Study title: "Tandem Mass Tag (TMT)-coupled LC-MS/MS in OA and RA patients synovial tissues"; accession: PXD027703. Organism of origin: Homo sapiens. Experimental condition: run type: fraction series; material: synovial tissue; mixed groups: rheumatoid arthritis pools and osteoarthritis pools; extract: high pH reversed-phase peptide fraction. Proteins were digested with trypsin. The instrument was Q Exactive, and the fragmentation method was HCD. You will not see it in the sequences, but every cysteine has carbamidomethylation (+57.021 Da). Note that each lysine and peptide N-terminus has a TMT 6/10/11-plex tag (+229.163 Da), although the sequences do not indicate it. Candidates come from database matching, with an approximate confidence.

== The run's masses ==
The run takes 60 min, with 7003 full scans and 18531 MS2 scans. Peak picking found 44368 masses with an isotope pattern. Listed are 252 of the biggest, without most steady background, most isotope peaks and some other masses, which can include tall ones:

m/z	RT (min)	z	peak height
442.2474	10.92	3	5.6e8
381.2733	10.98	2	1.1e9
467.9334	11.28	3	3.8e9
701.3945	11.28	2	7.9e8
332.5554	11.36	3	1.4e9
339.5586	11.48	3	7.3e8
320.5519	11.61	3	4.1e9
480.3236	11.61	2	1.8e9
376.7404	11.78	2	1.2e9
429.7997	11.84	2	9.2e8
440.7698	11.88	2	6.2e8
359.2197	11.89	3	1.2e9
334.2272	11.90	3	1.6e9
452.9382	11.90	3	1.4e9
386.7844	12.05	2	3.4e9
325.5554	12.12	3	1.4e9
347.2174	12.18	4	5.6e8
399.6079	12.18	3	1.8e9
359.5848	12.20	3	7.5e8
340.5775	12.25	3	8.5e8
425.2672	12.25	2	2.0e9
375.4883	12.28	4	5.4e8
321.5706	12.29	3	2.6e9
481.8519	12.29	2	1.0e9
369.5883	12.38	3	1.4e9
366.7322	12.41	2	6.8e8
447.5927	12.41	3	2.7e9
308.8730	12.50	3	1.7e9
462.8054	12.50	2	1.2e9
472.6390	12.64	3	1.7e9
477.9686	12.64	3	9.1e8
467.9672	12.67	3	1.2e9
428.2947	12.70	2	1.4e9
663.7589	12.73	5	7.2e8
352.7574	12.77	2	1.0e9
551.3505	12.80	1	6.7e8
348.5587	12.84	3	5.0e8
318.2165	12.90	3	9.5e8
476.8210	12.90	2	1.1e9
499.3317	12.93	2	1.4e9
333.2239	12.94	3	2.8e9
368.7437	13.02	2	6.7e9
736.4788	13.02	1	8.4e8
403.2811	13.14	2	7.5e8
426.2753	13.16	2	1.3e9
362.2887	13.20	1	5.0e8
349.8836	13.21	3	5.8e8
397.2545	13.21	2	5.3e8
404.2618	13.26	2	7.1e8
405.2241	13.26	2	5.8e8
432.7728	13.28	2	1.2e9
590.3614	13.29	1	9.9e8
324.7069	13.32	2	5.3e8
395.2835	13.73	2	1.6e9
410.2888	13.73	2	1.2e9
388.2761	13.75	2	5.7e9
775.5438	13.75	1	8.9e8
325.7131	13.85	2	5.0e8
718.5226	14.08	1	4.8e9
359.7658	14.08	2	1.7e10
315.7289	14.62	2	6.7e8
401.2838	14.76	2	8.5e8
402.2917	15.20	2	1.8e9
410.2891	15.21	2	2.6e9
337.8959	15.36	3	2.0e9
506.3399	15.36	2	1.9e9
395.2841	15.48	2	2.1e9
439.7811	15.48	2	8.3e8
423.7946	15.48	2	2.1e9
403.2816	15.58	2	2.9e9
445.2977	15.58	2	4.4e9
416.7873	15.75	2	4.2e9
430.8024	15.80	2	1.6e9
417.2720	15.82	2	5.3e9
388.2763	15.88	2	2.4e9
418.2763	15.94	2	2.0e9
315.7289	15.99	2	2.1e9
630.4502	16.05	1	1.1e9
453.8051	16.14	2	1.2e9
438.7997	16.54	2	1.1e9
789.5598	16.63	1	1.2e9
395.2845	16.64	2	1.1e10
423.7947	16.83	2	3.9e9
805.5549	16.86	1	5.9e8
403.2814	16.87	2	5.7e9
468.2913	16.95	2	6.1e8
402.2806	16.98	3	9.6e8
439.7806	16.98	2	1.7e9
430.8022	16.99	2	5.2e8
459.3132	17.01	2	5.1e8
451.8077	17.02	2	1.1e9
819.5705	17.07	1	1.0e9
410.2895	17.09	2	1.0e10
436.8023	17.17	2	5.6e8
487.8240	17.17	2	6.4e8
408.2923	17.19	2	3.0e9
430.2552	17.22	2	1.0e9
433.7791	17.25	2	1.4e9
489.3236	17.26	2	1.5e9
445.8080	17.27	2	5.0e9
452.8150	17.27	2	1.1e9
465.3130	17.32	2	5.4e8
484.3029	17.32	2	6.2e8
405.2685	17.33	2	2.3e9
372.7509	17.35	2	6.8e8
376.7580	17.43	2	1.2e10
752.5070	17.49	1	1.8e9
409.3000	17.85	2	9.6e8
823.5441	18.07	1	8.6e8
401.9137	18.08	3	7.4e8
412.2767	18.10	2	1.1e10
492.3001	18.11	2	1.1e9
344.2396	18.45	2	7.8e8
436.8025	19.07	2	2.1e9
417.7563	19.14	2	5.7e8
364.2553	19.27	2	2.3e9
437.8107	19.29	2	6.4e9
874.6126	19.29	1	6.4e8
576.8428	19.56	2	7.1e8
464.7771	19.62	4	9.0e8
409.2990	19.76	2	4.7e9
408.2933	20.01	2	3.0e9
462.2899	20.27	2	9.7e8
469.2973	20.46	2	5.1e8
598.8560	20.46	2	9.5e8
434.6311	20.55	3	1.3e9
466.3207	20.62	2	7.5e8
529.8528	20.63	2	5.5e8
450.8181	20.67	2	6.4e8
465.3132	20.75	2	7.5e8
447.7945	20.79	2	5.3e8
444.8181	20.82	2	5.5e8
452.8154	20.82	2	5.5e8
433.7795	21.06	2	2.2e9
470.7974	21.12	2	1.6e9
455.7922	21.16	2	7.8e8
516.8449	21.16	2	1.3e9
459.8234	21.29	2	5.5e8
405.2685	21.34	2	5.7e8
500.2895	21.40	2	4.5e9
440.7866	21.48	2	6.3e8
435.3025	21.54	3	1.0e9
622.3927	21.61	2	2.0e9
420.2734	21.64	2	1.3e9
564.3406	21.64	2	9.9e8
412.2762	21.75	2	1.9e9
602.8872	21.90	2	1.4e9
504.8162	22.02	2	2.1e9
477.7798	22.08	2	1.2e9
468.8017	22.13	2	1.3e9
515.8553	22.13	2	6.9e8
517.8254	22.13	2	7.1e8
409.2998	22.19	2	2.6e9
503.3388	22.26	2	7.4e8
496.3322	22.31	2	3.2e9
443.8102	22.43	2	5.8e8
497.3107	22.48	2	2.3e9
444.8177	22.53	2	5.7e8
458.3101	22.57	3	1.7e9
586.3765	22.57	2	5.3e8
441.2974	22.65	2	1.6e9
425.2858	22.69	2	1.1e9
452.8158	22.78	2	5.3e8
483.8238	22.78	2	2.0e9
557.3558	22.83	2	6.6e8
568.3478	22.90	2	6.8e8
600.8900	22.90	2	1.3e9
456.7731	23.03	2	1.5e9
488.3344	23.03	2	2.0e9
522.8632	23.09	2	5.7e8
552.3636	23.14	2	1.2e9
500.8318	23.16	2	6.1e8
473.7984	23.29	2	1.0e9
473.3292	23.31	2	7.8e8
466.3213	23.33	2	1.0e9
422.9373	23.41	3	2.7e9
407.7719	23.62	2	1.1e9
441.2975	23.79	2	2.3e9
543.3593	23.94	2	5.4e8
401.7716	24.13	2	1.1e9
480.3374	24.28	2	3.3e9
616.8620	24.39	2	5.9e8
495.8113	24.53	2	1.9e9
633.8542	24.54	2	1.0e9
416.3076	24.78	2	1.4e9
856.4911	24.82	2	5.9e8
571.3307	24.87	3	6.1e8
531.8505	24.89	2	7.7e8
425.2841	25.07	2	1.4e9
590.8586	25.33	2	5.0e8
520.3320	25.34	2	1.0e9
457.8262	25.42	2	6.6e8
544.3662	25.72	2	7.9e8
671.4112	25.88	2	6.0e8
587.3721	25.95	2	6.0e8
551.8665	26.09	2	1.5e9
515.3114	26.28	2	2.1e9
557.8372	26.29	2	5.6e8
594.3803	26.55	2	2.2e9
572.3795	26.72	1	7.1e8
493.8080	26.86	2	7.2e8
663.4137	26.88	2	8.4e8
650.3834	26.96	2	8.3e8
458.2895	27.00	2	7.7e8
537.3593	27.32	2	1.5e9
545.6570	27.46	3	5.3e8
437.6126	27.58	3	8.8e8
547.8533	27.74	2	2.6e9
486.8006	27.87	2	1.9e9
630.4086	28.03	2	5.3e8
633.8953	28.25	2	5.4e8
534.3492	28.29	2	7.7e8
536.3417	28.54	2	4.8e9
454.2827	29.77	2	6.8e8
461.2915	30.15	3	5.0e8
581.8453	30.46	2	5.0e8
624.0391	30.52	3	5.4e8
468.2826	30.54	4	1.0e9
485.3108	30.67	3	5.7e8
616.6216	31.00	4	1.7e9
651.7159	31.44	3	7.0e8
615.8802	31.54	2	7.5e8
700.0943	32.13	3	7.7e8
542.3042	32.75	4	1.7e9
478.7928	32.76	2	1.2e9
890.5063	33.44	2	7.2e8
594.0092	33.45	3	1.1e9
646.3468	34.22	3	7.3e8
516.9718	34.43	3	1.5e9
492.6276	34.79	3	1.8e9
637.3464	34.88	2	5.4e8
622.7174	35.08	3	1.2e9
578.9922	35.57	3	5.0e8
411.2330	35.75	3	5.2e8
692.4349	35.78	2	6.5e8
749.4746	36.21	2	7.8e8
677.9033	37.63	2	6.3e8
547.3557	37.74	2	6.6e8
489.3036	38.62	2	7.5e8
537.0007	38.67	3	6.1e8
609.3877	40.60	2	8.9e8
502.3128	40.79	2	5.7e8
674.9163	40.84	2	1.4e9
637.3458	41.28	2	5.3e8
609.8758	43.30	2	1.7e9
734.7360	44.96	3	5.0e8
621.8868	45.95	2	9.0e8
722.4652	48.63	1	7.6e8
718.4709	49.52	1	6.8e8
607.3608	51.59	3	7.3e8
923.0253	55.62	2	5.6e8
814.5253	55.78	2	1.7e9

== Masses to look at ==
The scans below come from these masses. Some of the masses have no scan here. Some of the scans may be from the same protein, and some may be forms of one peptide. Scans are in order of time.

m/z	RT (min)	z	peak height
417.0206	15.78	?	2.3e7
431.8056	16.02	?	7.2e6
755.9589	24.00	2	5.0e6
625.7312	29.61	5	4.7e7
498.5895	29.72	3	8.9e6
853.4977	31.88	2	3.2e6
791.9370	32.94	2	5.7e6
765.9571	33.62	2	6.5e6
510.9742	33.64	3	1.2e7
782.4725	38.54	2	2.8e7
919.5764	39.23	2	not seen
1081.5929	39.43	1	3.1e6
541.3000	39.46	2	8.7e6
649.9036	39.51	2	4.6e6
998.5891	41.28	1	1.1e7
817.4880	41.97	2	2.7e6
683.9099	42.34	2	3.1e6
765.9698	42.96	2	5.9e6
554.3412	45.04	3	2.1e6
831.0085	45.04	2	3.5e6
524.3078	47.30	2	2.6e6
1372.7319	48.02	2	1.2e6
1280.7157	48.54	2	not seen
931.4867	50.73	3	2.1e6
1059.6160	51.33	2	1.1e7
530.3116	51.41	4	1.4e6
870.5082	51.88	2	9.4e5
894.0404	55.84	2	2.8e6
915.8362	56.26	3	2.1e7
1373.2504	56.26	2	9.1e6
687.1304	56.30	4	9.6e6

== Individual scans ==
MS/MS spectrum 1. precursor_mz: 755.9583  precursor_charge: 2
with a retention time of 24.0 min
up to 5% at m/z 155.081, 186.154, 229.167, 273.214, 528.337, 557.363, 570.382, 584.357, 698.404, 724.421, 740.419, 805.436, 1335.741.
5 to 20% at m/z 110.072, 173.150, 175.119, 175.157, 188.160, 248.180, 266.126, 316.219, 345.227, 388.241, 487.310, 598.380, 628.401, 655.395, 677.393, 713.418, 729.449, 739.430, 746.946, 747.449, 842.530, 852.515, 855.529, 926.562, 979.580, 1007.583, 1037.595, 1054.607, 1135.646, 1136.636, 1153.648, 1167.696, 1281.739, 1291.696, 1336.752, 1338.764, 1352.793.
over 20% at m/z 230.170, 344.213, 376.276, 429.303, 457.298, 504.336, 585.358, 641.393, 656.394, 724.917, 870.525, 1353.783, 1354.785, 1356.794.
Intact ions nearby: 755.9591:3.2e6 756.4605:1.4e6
Candidate sequences:
1. NIQATLHQK | 99%
Fragment annotation: 110.072 = immonium H, 230.170 = tag ion, 266.126 = int(HQ), 316.219 = a(1), 344.213 = b(1), 376.276 = y(1), 429.303 = a(2), 457.298 = b(2), 487.310 = y(2)-NH3, 504.336 = y(2), 557.363 = a(3), 584.357 = y(8)^2, 585.358 = b(3), 628.401 = a(4), 641.393 = y(3), 656.394 = b(4), 739.430 = b(5)-H2O, 740.419 = b(5)-NH3, 747.449 = precursor-NH3^2, 842.530 = a(6), 852.515 = b(6)-H2O, 855.529 = y(5), 870.525 = b(6), 926.562 = y(6), 1007.583 = b(7), 1037.595 = y(7)-NH3, 1135.646 = b(8), 1167.696 = y(8)

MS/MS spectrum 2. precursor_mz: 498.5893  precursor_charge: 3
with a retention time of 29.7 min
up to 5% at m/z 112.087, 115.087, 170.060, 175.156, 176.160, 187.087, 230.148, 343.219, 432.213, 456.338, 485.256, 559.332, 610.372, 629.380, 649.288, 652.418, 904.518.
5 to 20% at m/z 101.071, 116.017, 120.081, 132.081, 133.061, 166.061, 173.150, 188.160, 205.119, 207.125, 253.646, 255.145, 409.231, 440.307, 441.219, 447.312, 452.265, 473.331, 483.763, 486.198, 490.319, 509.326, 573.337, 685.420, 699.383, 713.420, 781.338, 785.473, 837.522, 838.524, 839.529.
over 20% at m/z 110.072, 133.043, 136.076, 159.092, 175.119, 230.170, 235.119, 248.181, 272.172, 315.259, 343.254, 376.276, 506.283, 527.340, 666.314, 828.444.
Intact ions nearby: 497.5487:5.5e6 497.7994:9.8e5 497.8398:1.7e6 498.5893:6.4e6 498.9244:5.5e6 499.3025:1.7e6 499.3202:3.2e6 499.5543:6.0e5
Candidate sequences:
1. LPSWDCPHPR | 99%
Fragment annotation: 110.072 = immonium H, 112.087 = immonium R-NH3, 133.043 = immonium C(cam), 159.092 = immonium W, 175.119 = y(1), 205.119 = y(3)^2, 207.125 = int(PH-CO), 230.170 = tag ion, 235.119 = int(PH), 253.646 = y(4)^2, 255.145 = y(2)-NH3, 272.172 = y(2), 315.259 = a(1), 343.254 = b(1), 409.231 = y(3), 440.307 = b(2), 486.198 = int(PSWD), 506.283 = y(4), 509.326 = b(3)-H2O, 527.340 = b(3), 649.288 = y(5)-NH3, 666.314 = y(5), 685.420 = a(4), 713.420 = b(4), 781.338 = y(6), 828.444 = b(5)

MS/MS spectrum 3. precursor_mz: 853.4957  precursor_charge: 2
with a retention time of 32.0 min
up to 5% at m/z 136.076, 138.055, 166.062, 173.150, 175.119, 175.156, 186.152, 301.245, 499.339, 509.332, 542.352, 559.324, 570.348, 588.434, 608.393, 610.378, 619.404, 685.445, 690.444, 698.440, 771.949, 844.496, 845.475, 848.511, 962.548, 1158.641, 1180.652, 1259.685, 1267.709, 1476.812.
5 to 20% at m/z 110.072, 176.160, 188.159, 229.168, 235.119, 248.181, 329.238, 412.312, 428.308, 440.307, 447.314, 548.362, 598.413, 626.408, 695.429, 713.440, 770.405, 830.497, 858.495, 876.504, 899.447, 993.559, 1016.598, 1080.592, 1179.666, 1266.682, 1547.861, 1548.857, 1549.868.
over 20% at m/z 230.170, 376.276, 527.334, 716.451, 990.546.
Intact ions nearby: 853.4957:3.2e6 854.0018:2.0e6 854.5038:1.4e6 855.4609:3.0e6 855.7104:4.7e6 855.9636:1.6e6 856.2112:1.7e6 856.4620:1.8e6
Candidate sequences:
1. PISVSYNPATAK | 99%
Fragment annotation: 136.076 = immonium Y, 230.170 = tag ion, 376.276 = y(1), 412.312 = a(2), 440.307 = b(2), 447.314 = y(2), 499.339 = a(3), 509.332 = b(3)-H2O, 527.334 = b(3), 548.362 = y(3), 598.413 = a(4), 608.393 = b(4)-H2O, 619.404 = y(4), 626.408 = b(4), 685.445 = a(5), 695.429 = b(5)-H2O, 698.440 = y(5)-H2O, 713.440 = b(5), 716.451 = y(5), 830.497 = y(6), 844.496 = precursor-H2O^2, 848.511 = a(6), 858.495 = b(6)-H2O, 876.504 = b(6), 962.548 = a(7), 990.546 = b(7), 993.559 = y(7), 1080.592 = y(8), 1158.641 = b(9), 1179.666 = y(9), 1259.685 = b(10), 1266.682 = y(10)

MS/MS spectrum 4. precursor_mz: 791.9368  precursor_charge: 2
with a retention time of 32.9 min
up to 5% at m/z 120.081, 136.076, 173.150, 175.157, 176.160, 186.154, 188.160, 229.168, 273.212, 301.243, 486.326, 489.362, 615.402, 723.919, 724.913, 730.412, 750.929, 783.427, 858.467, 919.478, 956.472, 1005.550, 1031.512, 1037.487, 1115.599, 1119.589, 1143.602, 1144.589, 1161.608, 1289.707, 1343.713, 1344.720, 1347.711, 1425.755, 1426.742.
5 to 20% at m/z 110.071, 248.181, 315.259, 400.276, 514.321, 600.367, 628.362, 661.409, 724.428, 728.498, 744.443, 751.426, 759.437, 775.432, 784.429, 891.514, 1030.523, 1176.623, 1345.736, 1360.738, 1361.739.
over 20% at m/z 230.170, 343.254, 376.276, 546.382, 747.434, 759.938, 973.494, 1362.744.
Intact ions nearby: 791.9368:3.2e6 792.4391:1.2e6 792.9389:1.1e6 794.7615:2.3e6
Candidate sequences:
1. IGNNFM[+15.9949]DGLK | 99%
Fragment annotation: 120.081 = immonium F, 230.170 = tag ion, 315.259 = a(1), 343.254 = b(1), 376.276 = y(1), 400.276 = b(2), 486.326 = a(3), 489.362 = y(2), 514.321 = b(3), 546.382 = y(3), 600.367 = a(4), 628.362 = b(4), 661.409 = y(4), 744.443 = y(5)-CH4SO, 747.434 = a(5), 759.938 = precursor-CH4SO^2, 775.432 = b(5), 783.427 = precursor-NH3^2, 858.467 = b(6)-CH4SO, 891.514 = y(6)-CH4SO, 973.494 = b(7)-CH4SO, 1030.523 = b(8)-CH4SO, 1037.487 = b(7), 1143.602 = b(9)-CH4SO, 1176.623 = y(9)-CH4SO

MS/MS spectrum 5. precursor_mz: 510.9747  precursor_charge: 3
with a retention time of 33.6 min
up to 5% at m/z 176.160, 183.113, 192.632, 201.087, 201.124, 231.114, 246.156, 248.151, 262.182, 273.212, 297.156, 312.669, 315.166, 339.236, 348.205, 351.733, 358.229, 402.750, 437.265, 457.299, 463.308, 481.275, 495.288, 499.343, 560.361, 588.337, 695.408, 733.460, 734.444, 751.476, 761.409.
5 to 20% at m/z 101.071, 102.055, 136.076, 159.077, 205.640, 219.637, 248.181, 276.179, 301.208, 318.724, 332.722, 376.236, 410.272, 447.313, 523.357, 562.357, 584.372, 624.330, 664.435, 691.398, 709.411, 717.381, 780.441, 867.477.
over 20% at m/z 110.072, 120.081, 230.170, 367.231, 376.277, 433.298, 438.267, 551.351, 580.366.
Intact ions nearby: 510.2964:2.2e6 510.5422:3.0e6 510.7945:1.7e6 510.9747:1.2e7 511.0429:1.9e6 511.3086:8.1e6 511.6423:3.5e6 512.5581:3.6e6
Candidate sequences:
1. AHLLSAEFGK | 99%
Fragment annotation: 102.055 = immonium E, 110.072 = immonium H, 120.081 = immonium F, 159.077 = int(SA), 183.113 = int(LS-H2O), 201.087 = int(AE), 201.124 = int(LS), 219.637 = b(2)^2, 230.170 = tag ion, 273.212 = a(1), 276.179 = b(3)^2, 301.208 = b(1), 332.722 = b(4)^2, 367.231 = b(5)-H2O^2, 376.236 = b(5)^2, 376.277 = y(1), 402.750 = b(6)-H2O^2, 410.272 = a(2), 433.298 = y(2), 438.267 = b(2), 523.357 = a(3), 551.351 = b(3), 562.357 = y(3)-H2O, 580.366 = y(3), 664.435 = b(4), 691.398 = y(4)-H2O, 709.411 = y(4), 733.460 = b(5)-H2O, 780.441 = y(5), 867.477 = y(6)

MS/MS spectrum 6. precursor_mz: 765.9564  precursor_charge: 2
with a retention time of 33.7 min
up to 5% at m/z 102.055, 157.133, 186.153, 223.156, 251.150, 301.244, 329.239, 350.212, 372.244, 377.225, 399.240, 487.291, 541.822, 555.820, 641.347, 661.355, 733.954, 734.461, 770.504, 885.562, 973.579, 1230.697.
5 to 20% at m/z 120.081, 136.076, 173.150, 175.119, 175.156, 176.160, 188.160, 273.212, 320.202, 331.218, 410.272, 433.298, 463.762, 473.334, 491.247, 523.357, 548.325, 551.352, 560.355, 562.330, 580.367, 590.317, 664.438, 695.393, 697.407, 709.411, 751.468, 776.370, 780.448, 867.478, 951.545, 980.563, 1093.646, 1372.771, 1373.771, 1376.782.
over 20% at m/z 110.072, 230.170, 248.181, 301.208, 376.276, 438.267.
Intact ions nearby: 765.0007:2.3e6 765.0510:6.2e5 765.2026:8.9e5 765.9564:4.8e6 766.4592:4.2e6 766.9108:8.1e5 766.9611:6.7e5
The same neutral mass as scan 5, in a different charge state and at about the same time. The peaks in common include that scan's b(3), b(4), y(1), y(2), y(3), y(4), y(5) and y(6).
Candidate sequences:
1. AHLLSAEFGK | 99%
Fragment annotation: 102.055 = immonium E, 110.072 = immonium H, 120.081 = immonium F, 223.156 = int(HL-CO), 230.170 = tag ion, 251.150 = int(HL), 273.212 = a(1), 301.208 = b(1), 376.276 = y(1), 410.272 = a(2), 433.298 = y(2), 438.267 = b(2), 523.357 = a(3), 551.352 = b(3), 580.367 = y(3), 664.438 = b(4), 709.411 = y(4), 751.468 = b(5), 780.448 = y(5), 867.478 = y(6), 951.545 = b(7), 980.563 = y(7), 1093.646 = y(8), 1230.697 = y(9)

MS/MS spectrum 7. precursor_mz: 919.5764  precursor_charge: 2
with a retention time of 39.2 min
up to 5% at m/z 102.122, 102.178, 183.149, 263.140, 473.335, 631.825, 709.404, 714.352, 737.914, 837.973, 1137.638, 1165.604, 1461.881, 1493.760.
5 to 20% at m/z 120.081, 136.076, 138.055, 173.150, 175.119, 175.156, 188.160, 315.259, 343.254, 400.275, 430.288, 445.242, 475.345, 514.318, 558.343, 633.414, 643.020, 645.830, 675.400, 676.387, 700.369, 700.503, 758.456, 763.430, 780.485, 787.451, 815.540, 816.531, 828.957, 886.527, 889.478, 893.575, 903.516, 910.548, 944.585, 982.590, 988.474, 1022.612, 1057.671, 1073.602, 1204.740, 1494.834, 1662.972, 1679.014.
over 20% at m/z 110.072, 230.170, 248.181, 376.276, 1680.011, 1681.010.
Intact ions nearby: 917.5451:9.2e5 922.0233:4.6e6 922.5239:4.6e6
Candidate sequences:
1. LKDECKK as its M+1 isotope | 95%
Fragment annotation: 230.170 = tag ion, 315.259 = a(1), 343.254 = b(1), 376.276 = y(1), 700.503 = b(2), 815.540 = b(3), 893.575 = y(3), 910.548 = precursor-NH3^2, 944.585 = b(4), 1022.612 = y(4), 1137.638 = y(5), 1461.881 = b(6)

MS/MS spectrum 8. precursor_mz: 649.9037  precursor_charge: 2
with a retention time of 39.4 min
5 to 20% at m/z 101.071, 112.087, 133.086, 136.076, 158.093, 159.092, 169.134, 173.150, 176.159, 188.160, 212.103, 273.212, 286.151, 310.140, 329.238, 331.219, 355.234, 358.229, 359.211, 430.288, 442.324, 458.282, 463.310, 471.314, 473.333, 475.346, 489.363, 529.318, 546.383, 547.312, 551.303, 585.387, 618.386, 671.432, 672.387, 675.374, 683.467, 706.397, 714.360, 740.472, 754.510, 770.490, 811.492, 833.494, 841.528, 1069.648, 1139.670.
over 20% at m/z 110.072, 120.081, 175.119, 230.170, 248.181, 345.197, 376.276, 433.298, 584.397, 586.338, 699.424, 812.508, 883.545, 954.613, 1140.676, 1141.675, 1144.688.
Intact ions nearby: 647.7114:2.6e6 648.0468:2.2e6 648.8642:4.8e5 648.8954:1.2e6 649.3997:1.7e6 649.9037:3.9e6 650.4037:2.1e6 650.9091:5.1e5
Candidate sequences:
1. DLAGIIAIQR | 99%
Fragment annotation: 101.071 = immonium Q, 112.087 = immonium R-NH3, 158.093 = y(1)-NH3, 175.119 = y(1), 230.170 = tag ion, 286.151 = y(2)-NH3, 345.197 = b(1), 355.234 = int(LAGI), 430.288 = a(2), 458.282 = b(2), 529.318 = b(3), 586.338 = b(4), 671.432 = a(5), 699.424 = b(5), 770.490 = y(7), 812.508 = b(6), 841.528 = y(8), 883.545 = b(7), 954.613 = y(9)
Likely interfering peptide: ALGIVATTGVGTEIGK, 3+, precursor 649.06. Ions: 376.276 = y(1), 433.298 = y(2), 471.314 = b(3), 546.383 = y(3), 584.397 = b(4), 683.467 = b(5), 833.494 = y(6)

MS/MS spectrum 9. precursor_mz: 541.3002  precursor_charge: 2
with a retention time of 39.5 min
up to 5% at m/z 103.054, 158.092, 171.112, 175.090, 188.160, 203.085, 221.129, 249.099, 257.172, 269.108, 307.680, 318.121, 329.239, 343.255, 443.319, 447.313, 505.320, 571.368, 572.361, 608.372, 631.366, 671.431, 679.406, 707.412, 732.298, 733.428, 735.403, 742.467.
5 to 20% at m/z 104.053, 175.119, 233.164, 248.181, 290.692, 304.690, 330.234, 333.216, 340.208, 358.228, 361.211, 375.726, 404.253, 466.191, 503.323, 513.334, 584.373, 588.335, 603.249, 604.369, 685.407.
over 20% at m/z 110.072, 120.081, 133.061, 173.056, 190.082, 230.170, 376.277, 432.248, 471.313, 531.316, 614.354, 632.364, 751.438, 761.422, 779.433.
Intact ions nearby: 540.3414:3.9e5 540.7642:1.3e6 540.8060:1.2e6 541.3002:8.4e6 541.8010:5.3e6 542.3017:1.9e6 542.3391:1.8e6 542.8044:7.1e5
Candidate sequences:
1. MAVTFIGN | 99%
Fragment annotation: 104.053 = immonium M, 120.081 = immonium F, 133.061 = y(1), 171.112 = int(AV), 173.056 = y(2)-NH3, 190.082 = y(2), 230.170 = tag ion, 333.216 = a(1), 361.211 = b(1), 404.253 = a(2), 432.248 = b(2), 503.323 = a(3), 531.316 = b(3), 604.369 = a(4), 614.354 = b(4)-H2O, 632.364 = b(4), 751.438 = a(5), 761.422 = b(5)-H2O, 779.433 = b(5)

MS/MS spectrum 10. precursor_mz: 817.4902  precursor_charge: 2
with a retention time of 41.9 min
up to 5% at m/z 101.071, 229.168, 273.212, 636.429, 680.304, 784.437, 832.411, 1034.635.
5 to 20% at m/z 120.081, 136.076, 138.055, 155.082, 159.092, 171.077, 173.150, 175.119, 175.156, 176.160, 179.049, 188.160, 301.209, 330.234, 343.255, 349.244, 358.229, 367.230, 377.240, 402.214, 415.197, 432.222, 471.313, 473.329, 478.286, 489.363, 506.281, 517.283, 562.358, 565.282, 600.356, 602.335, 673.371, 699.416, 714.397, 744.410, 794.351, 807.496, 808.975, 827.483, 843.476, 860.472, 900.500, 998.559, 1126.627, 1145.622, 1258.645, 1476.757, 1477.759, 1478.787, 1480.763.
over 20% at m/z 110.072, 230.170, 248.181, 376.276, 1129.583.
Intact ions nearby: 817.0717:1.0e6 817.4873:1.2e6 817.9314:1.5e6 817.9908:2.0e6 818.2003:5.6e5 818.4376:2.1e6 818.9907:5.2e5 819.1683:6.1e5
Candidate sequences:
1. QLENIGNFIK | 99%
Fragment annotation: 101.071 = immonium Q, 120.081 = immonium F, 230.170 = tag ion, 330.234 = a(1), 358.229 = b(1), 376.276 = y(1), 432.222 = int(IGNF), 471.313 = b(2), 489.363 = y(2), 600.356 = b(3), 636.429 = y(3), 714.397 = b(4), 807.496 = y(5), 808.975 = precursor-NH3^2, 827.483 = b(5), 998.559 = b(7), 1034.635 = y(7), 1145.622 = b(8)

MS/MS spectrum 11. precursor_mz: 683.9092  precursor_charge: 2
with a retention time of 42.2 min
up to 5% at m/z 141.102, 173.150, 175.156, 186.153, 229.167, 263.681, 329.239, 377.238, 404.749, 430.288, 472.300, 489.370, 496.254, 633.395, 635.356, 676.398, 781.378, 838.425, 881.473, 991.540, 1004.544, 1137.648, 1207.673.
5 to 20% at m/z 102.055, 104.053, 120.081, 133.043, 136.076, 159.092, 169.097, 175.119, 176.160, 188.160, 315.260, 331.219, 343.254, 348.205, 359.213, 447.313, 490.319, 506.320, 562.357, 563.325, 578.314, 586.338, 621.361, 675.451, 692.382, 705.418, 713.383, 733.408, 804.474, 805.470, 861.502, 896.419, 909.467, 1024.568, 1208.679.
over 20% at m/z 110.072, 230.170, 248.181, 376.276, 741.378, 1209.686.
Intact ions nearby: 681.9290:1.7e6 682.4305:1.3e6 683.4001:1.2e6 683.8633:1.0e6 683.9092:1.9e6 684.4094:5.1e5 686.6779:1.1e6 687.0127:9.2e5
Candidate sequences:
1. IYGELWK | 99%
Fragment annotation: 102.055 = immonium E, 136.076 = immonium Y, 159.092 = immonium W, 230.170 = tag ion, 315.260 = a(1), 343.254 = b(1), 376.276 = y(1), 506.320 = b(2), 562.357 = y(2), 692.382 = b(4), 804.474 = y(4), 805.470 = b(5), 861.502 = y(5), 991.540 = b(6), 1024.568 = y(6)
Likely interfering peptide: FSGGYPALMDCMNK, 3+, precursor 683.67. Ions: 490.319 = y(2), 578.314 = b(4), 621.361 = y(3), 741.378 = b(5), 838.425 = b(6), 896.419 = y(5), 909.467 = b(7)

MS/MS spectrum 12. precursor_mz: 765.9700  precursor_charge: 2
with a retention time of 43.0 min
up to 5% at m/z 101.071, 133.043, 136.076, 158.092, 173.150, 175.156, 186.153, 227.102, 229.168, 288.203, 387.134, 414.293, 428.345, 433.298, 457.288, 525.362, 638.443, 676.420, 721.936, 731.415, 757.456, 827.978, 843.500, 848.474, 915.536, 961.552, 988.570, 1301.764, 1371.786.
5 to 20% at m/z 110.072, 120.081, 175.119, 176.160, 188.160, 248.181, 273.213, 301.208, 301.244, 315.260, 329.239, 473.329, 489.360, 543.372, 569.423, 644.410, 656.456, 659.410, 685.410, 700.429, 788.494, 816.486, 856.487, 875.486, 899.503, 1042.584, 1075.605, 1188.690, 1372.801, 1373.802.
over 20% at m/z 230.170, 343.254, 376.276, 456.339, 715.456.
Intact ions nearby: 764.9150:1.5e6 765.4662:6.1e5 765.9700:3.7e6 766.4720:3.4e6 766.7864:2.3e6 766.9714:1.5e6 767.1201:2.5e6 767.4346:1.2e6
Candidate sequences:
1. ILSLCPEIK | 99%
Fragment annotation: 133.043 = immonium C(cam), 230.170 = tag ion, 315.260 = a(1), 343.254 = b(1), 376.276 = y(1), 387.134 = int(CPE), 428.345 = a(2), 456.339 = b(2), 489.360 = y(2), 525.362 = b(3)-H2O, 543.372 = b(3), 638.443 = b(4)-H2O, 656.456 = b(4), 715.456 = y(4), 757.456 = precursor-NH3^2, 788.494 = a(5), 816.486 = b(5), 875.486 = y(5), 988.570 = y(6), 1042.584 = b(7), 1075.605 = y(7), 1188.690 = y(8)

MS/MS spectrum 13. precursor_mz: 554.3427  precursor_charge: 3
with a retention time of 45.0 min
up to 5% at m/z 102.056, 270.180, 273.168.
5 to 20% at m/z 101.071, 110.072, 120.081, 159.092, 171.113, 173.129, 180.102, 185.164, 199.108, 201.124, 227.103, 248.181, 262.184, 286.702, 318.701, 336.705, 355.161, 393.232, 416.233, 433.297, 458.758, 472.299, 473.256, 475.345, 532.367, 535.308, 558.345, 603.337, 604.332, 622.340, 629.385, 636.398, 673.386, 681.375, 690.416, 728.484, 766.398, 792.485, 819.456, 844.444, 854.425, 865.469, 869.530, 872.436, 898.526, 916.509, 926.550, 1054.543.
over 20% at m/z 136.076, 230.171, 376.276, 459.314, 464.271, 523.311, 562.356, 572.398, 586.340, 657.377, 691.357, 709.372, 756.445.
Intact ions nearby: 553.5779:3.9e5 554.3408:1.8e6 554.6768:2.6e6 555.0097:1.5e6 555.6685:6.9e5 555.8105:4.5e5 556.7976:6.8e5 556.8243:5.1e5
Candidate sequences:
1. ADGLAVIGVLM[+15.9949]K | 99%
Fragment annotation: 230.171 = tag ion, 270.180 = int(VIG), 286.702 = y(3)-CH4SO^2, 318.701 = y(3)^2, 376.276 = y(1), 416.233 = b(2), 459.314 = y(2)-CH4SO, 473.256 = b(3), 523.311 = y(2), 558.345 = a(4), 572.398 = y(3)-CH4SO, 586.340 = b(4), 629.385 = a(5), 636.398 = y(3), 657.377 = b(5), 728.484 = y(5)-CH4SO, 756.445 = b(6), 792.485 = y(5), 869.530 = b(7), 926.550 = b(8)

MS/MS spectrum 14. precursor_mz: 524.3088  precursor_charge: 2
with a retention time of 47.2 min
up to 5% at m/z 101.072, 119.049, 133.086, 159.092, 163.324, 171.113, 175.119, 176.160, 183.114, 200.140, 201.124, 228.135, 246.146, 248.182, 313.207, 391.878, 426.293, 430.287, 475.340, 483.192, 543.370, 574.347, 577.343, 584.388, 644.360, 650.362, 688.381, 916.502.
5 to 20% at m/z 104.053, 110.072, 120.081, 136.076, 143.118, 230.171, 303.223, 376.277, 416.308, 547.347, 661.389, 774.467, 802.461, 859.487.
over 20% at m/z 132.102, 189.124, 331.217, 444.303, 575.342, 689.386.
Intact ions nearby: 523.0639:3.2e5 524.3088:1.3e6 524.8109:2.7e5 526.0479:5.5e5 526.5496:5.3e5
Candidate sequences:
1. TLMNLGGL | 99%
Fragment annotation: 104.053 = immonium M, 132.102 = y(1), 171.113 = y(2)-H2O, 189.124 = y(2), 228.135 = y(3)-H2O, 230.171 = tag ion, 246.146 = y(3), 303.223 = a(1), 331.217 = b(1), 416.308 = a(2), 426.293 = b(2)-H2O, 444.303 = b(2), 547.347 = a(3), 575.342 = b(3), 661.389 = a(4), 689.386 = b(4), 802.461 = b(5), 859.487 = b(6), 916.502 = b(7)

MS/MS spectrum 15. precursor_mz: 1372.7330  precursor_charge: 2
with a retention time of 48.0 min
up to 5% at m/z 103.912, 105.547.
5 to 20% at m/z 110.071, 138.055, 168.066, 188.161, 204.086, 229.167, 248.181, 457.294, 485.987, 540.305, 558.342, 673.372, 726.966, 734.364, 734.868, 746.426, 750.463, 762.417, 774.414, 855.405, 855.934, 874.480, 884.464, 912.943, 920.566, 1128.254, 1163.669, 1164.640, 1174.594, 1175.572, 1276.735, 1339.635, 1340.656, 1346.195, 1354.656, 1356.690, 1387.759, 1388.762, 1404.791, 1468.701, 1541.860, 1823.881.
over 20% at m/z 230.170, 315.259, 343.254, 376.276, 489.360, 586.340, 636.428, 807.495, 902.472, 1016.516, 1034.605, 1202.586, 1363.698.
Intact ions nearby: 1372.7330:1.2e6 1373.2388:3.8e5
Candidate sequences:
1. INESTQNWHQLENIGNFIK as its M+1 isotope | 99%
Fragment annotation: 110.071 = immonium H, 230.170 = tag ion, 315.259 = a(1), 343.254 = b(1), 376.276 = y(1), 457.294 = b(2), 489.360 = y(2), 558.342 = a(3), 586.340 = b(3), 636.428 = y(3), 673.372 = b(4), 734.364 = b(10)^2, 734.868 = b(10)^2 isotope, 746.426 = a(5), 750.463 = y(4), 762.417 = y(11)-H2O^2, 774.414 = b(5), 807.495 = y(5), 874.480 = a(6), 884.464 = b(6)-H2O, 902.472 = b(6), 920.566 = y(6), 1016.516 = b(7), 1034.605 = y(7), 1163.669 = y(8), 1174.594 = a(8), 1175.572 = b(18)-H2O^2, 1202.586 = b(8), 1276.735 = y(9), 1339.635 = b(9), 1363.698 = precursor-NH3^2, 1387.759 = y(10)-NH3, 1388.762 = y(10)-NH3 isotope, 1404.791 = y(10), 1541.860 = y(11), 1823.881 = b(13)

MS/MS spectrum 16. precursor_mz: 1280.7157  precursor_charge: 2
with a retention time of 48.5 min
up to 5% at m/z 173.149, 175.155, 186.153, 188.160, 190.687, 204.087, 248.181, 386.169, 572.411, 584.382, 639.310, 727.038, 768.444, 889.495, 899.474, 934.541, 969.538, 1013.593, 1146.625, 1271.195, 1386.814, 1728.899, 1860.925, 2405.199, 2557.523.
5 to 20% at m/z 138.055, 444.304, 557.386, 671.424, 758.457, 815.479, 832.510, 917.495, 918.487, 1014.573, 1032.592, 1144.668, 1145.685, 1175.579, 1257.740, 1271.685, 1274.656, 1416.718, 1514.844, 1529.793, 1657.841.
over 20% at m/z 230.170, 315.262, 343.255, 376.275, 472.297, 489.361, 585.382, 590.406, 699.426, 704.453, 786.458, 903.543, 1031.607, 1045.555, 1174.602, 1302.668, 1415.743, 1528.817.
Candidate sequences:
1. LELNSMQEQLIQ[+0.9840]AQNTLK | 65%
2. LELNSMQEQLIQAQNTLK as its M+1 isotope | 25%
Fragment annotation, taking the likeliest candidate: 230.170 = tag ion, 315.262 = a(1), 343.255 = b(1), 376.275 = y(1), 386.169 = int(QEQ), 444.304 = a(2), 472.297 = b(2), 489.361 = y(2), 557.386 = a(3), 585.382 = b(3), 590.406 = y(3), 699.426 = b(4), 704.453 = y(4), 758.457 = a(5), 768.444 = b(5)-H2O, 786.458 = b(5), 815.479 = y(5)-NH3, 832.510 = y(5), 899.474 = b(6)-H2O, 903.543 = y(6), 917.495 = b(6), 1014.573 = y(7)-H2O, 1032.592 = y(7), 1045.555 = b(7), 1145.685 = y(8), 1174.602 = b(8), 1271.685 = precursor-H2O^2, 1274.656 = a(9), 1302.668 = b(9), 1386.814 = y(10), 1415.743 = b(10), 1528.817 = b(11), 1728.899 = b(13)

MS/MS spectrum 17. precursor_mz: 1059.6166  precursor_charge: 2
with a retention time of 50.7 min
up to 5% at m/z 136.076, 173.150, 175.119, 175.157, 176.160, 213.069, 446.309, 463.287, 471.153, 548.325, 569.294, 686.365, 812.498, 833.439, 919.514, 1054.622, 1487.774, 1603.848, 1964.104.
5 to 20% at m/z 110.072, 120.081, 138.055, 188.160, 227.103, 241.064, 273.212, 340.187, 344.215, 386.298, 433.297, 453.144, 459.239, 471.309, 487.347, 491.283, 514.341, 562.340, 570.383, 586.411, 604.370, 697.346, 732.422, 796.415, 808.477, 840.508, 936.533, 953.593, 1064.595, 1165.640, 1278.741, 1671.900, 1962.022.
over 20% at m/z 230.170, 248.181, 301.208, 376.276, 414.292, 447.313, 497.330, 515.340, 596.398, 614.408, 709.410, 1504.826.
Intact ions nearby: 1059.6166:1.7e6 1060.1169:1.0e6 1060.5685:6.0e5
Candidate sequences:
1. ALTVPELTQQVFDAK | 99%
Fragment annotation: 120.081 = immonium F, 227.103 = int(PE), 230.170 = tag ion, 273.212 = a(1), 301.208 = b(1), 340.187 = int(PEL), 376.276 = y(1), 386.298 = a(2), 414.292 = b(2), 447.313 = y(2), 487.347 = a(3), 497.330 = b(3)-H2O, 515.340 = b(3), 562.340 = y(3), 569.294 = int(PELTQ), 586.411 = a(4), 596.398 = b(4)-H2O, 614.408 = b(4), 709.410 = y(4), 808.477 = y(5), 840.508 = b(6), 919.514 = y(6)-NH3, 936.533 = y(6), 953.593 = b(7), 1064.595 = y(7), 1165.640 = y(8), 1504.826 = y(11)

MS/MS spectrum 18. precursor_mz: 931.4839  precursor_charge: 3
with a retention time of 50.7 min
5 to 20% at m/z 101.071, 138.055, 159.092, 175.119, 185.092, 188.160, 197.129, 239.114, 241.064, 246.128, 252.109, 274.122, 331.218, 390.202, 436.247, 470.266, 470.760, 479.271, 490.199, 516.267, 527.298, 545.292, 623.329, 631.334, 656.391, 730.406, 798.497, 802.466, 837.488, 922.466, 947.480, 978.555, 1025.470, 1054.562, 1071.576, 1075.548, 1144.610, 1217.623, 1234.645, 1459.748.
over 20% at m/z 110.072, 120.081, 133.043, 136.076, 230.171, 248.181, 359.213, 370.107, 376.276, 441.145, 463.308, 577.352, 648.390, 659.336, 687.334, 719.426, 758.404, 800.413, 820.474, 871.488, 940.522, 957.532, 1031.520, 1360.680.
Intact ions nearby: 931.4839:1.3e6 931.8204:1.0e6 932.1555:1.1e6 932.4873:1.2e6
Candidate sequences:
1. EWNVICITDVVYNHTAANSK | 99%
Fragment annotation: 110.072 = immonium H, 133.043 = immonium C(cam), 136.076 = immonium Y, 159.092 = immonium W, 230.171 = tag ion, 239.114 = int(HT), 246.128 = int(IC-CO), 252.109 = int(NH), 274.122 = int(IC), 331.218 = a(1), 359.213 = b(1), 376.276 = y(1), 463.308 = y(2), 470.266 = y(7)-H2O^2, 470.760 = y(7)-NH3^2, 479.271 = y(7)^2, 490.199 = int(CITD), 545.292 = b(2), 577.352 = y(3), 648.390 = y(4), 659.336 = b(3), 719.426 = y(5), 730.406 = a(4), 758.404 = b(4), 802.466 = y(6)-H2O, 820.474 = y(6), 871.488 = b(5), 957.532 = y(7), 1031.520 = b(6), 1071.576 = y(8), 1144.610 = b(7), 1217.623 = y(19)^2, 1234.645 = y(9), 1360.680 = b(9), 1459.748 = b(10)

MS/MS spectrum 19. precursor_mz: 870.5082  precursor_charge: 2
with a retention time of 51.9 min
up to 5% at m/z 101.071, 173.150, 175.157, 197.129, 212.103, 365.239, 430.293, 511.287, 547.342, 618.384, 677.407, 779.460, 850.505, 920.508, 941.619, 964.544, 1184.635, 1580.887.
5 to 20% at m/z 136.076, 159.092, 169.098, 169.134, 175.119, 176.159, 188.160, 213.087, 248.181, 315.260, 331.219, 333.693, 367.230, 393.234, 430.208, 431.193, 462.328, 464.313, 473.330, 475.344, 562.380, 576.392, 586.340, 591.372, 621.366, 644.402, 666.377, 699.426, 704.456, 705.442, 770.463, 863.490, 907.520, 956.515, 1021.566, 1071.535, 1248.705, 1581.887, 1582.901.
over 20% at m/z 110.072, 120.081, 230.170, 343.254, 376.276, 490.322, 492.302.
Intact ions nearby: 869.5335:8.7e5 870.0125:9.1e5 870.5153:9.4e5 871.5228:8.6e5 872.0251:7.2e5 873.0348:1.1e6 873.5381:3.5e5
Candidate sequences:
1. LFMLETVDSVK | 99%
Fragment annotation: 120.081 = immonium F, 230.170 = tag ion, 315.260 = a(1), 343.254 = b(1), 376.276 = y(1), 462.328 = a(2), 475.344 = y(2), 490.322 = b(2), 562.380 = y(3), 621.366 = b(3), 677.407 = y(4), 863.490 = b(5), 964.544 = b(6)

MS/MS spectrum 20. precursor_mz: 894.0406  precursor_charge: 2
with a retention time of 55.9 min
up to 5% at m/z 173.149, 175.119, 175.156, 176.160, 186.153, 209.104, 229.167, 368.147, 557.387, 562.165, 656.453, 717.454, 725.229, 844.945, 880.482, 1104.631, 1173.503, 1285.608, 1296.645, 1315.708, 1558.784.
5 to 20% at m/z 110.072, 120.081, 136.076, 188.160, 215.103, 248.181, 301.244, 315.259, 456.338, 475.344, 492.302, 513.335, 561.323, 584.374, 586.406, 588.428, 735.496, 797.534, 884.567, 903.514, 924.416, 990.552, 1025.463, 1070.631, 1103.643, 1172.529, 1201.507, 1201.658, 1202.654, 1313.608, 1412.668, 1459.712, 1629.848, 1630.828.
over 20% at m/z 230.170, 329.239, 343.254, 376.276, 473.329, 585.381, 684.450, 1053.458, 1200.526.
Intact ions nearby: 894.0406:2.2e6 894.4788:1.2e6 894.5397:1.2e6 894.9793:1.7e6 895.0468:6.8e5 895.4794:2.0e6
Candidate sequences:
1. LLEVLSGEMLPK | 99%
Fragment annotation: 230.170 = tag ion, 315.259 = a(1), 343.254 = b(1), 376.276 = y(1), 456.338 = b(2), 473.329 = y(2), 557.387 = a(3), 585.381 = b(3), 656.453 = a(4), 684.450 = b(4), 717.454 = y(4), 797.534 = b(5), 884.567 = b(6), 903.514 = y(6), 990.552 = y(7), 1070.631 = b(8), 1103.643 = y(8)

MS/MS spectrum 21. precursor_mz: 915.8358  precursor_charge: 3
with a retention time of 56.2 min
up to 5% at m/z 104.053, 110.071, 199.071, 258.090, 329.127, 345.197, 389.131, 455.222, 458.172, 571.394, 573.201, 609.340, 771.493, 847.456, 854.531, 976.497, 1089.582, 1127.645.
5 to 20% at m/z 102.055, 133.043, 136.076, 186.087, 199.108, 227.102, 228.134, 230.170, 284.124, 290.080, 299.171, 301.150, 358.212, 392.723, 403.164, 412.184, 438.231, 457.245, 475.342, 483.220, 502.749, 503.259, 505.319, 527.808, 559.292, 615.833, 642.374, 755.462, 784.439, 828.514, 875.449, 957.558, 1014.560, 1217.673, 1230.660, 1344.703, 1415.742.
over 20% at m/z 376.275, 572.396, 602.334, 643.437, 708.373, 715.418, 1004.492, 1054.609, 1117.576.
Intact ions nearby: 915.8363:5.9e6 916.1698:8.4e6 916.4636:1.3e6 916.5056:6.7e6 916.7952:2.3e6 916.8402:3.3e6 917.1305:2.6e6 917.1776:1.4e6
Candidate sequences:
1. DGTVLCELINALYPEGQAPVK | 99%
Fragment annotation: 102.055 = immonium E, 133.043 = immonium C(cam), 136.076 = immonium Y, 186.087 = int(NA), 199.108 = int(PE-CO), 227.102 = int(PE), 228.134 = int(IN), 230.170 = tag ion, 284.124 = int(PEG), 290.080 = int(CE), 299.171 = int(INA), 345.197 = b(1), 376.275 = y(1), 403.164 = int(LCE), 412.184 = int(PEGQ), 475.342 = y(2), 483.220 = int(PEGQA), 527.808 = y(8)^2, 572.396 = y(3), 602.334 = b(4), 609.340 = y(9)^2, 643.437 = y(4), 715.418 = b(5), 771.493 = y(5), 828.514 = y(6), 847.456 = a(6), 875.449 = b(6), 957.558 = y(7), 976.497 = a(7), 1004.492 = b(7), 1054.609 = y(8), 1089.582 = a(8), 1117.576 = b(8), 1217.673 = y(9), 1230.660 = b(9), 1344.703 = b(10), 1415.742 = b(11)

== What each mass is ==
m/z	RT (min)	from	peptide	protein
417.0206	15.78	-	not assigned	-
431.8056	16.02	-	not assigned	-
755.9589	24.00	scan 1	NIQATLHQK	EEA1
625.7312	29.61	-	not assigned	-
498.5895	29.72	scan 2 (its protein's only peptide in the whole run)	LPSWDCPHPR	CCN5 (rests on one peptide)
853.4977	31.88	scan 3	PISVSYNPATAK	CA1
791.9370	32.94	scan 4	IGNNFM[+15.9949]DGLK	CNN1
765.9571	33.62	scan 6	AHLLSAEFGK	SPTB
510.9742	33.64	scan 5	AHLLSAEFGK	SPTB
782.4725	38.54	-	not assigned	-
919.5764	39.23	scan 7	LKDECKK as its M+1 isotope	EEA1
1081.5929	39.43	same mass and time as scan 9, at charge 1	MAVTFIGN	TUBB
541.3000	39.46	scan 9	MAVTFIGN	TUBB
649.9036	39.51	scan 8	DLAGIIAIQR	SPTB
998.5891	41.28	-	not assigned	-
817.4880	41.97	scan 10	QLENIGNFIK	CNN1 (or a close relative)
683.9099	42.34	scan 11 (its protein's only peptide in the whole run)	IYGELWK	MEMO1 (rests on one peptide)
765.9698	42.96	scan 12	ILSLCPEIK	PLPBP
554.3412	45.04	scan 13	ADGLAVIGVLM[+15.9949]K	CA1
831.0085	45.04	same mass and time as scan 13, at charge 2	ADGLAVIGVLM[+15.9949]K	CA1
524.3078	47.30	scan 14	TLMNLGGL	TAGLN2
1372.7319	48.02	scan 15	INESTQNWHQLENIGNFIK as its M+1 isotope	CNN1
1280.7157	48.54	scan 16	LELNSMQEQLIQ[+0.9840]AQNTLK (uncertain)	EEA1
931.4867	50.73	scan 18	EWNVICITDVVYNHTAANSK	AGL
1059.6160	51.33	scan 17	ALTVPELTQQVFDAK	TUBB
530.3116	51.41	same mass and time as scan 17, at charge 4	ALTVPELTQQVFDAK	TUBB
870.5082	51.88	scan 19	LFMLETVDSVK	PLPBP
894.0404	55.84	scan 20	LLEVLSGEMLPK	SPTB
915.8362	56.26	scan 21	DGTVLCELINALYPEGQAPVK	TAGLN2
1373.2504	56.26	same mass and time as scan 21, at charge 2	DGTVLCELINALYPEGQAPVK	TAGLN2
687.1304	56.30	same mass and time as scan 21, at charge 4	DGTVLCELINALYPEGQAPVK	TAGLN2

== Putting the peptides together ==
- Scans 1, 7 and 16: 3 peptides of Early endosome antigen 1 (EEA1, Q15075). These scans cover residues 251-257, 334-342 and 931-948 of its 1411 residues.
- Scans 3 and 13: 2 peptides of Carbonic anhydrase 1 (CA1, P00915). These scans cover residues 47-58 and 139-150 of its 261 residues.
- Scans 4, 10 and 15: 3 peptides of Calponin-1 (CNN1, P51911). These scans cover residues 46-55 and 75-93 of its 297 residues. 1 of the peptides could also come from a close relative.
- Scans 5, 6, 8 and 20: 3 peptides of Spectrin beta chain, erythrocytic (SPTB, P11277). These scans cover residues 91-102, 549-558 and 986-995 of its 2137 residues.
- Scans 9 and 17: 2 peptides of Tubulin beta chain (TUBB, P07437). These scans cover residues 283-297 and 363-370 of its 444 residues.
- Scans 12 and 19: 2 peptides of Pyridoxal phosphate homeostasis protein (PLPBP, O94903). These scans cover residues 82-90 and 111-121 of its 275 residues.
- Scans 14 and 21: 2 peptides of Transgelin-2 (TAGLN2, P37802). These scans cover residues 58-78 and 128-135 of its 199 residues.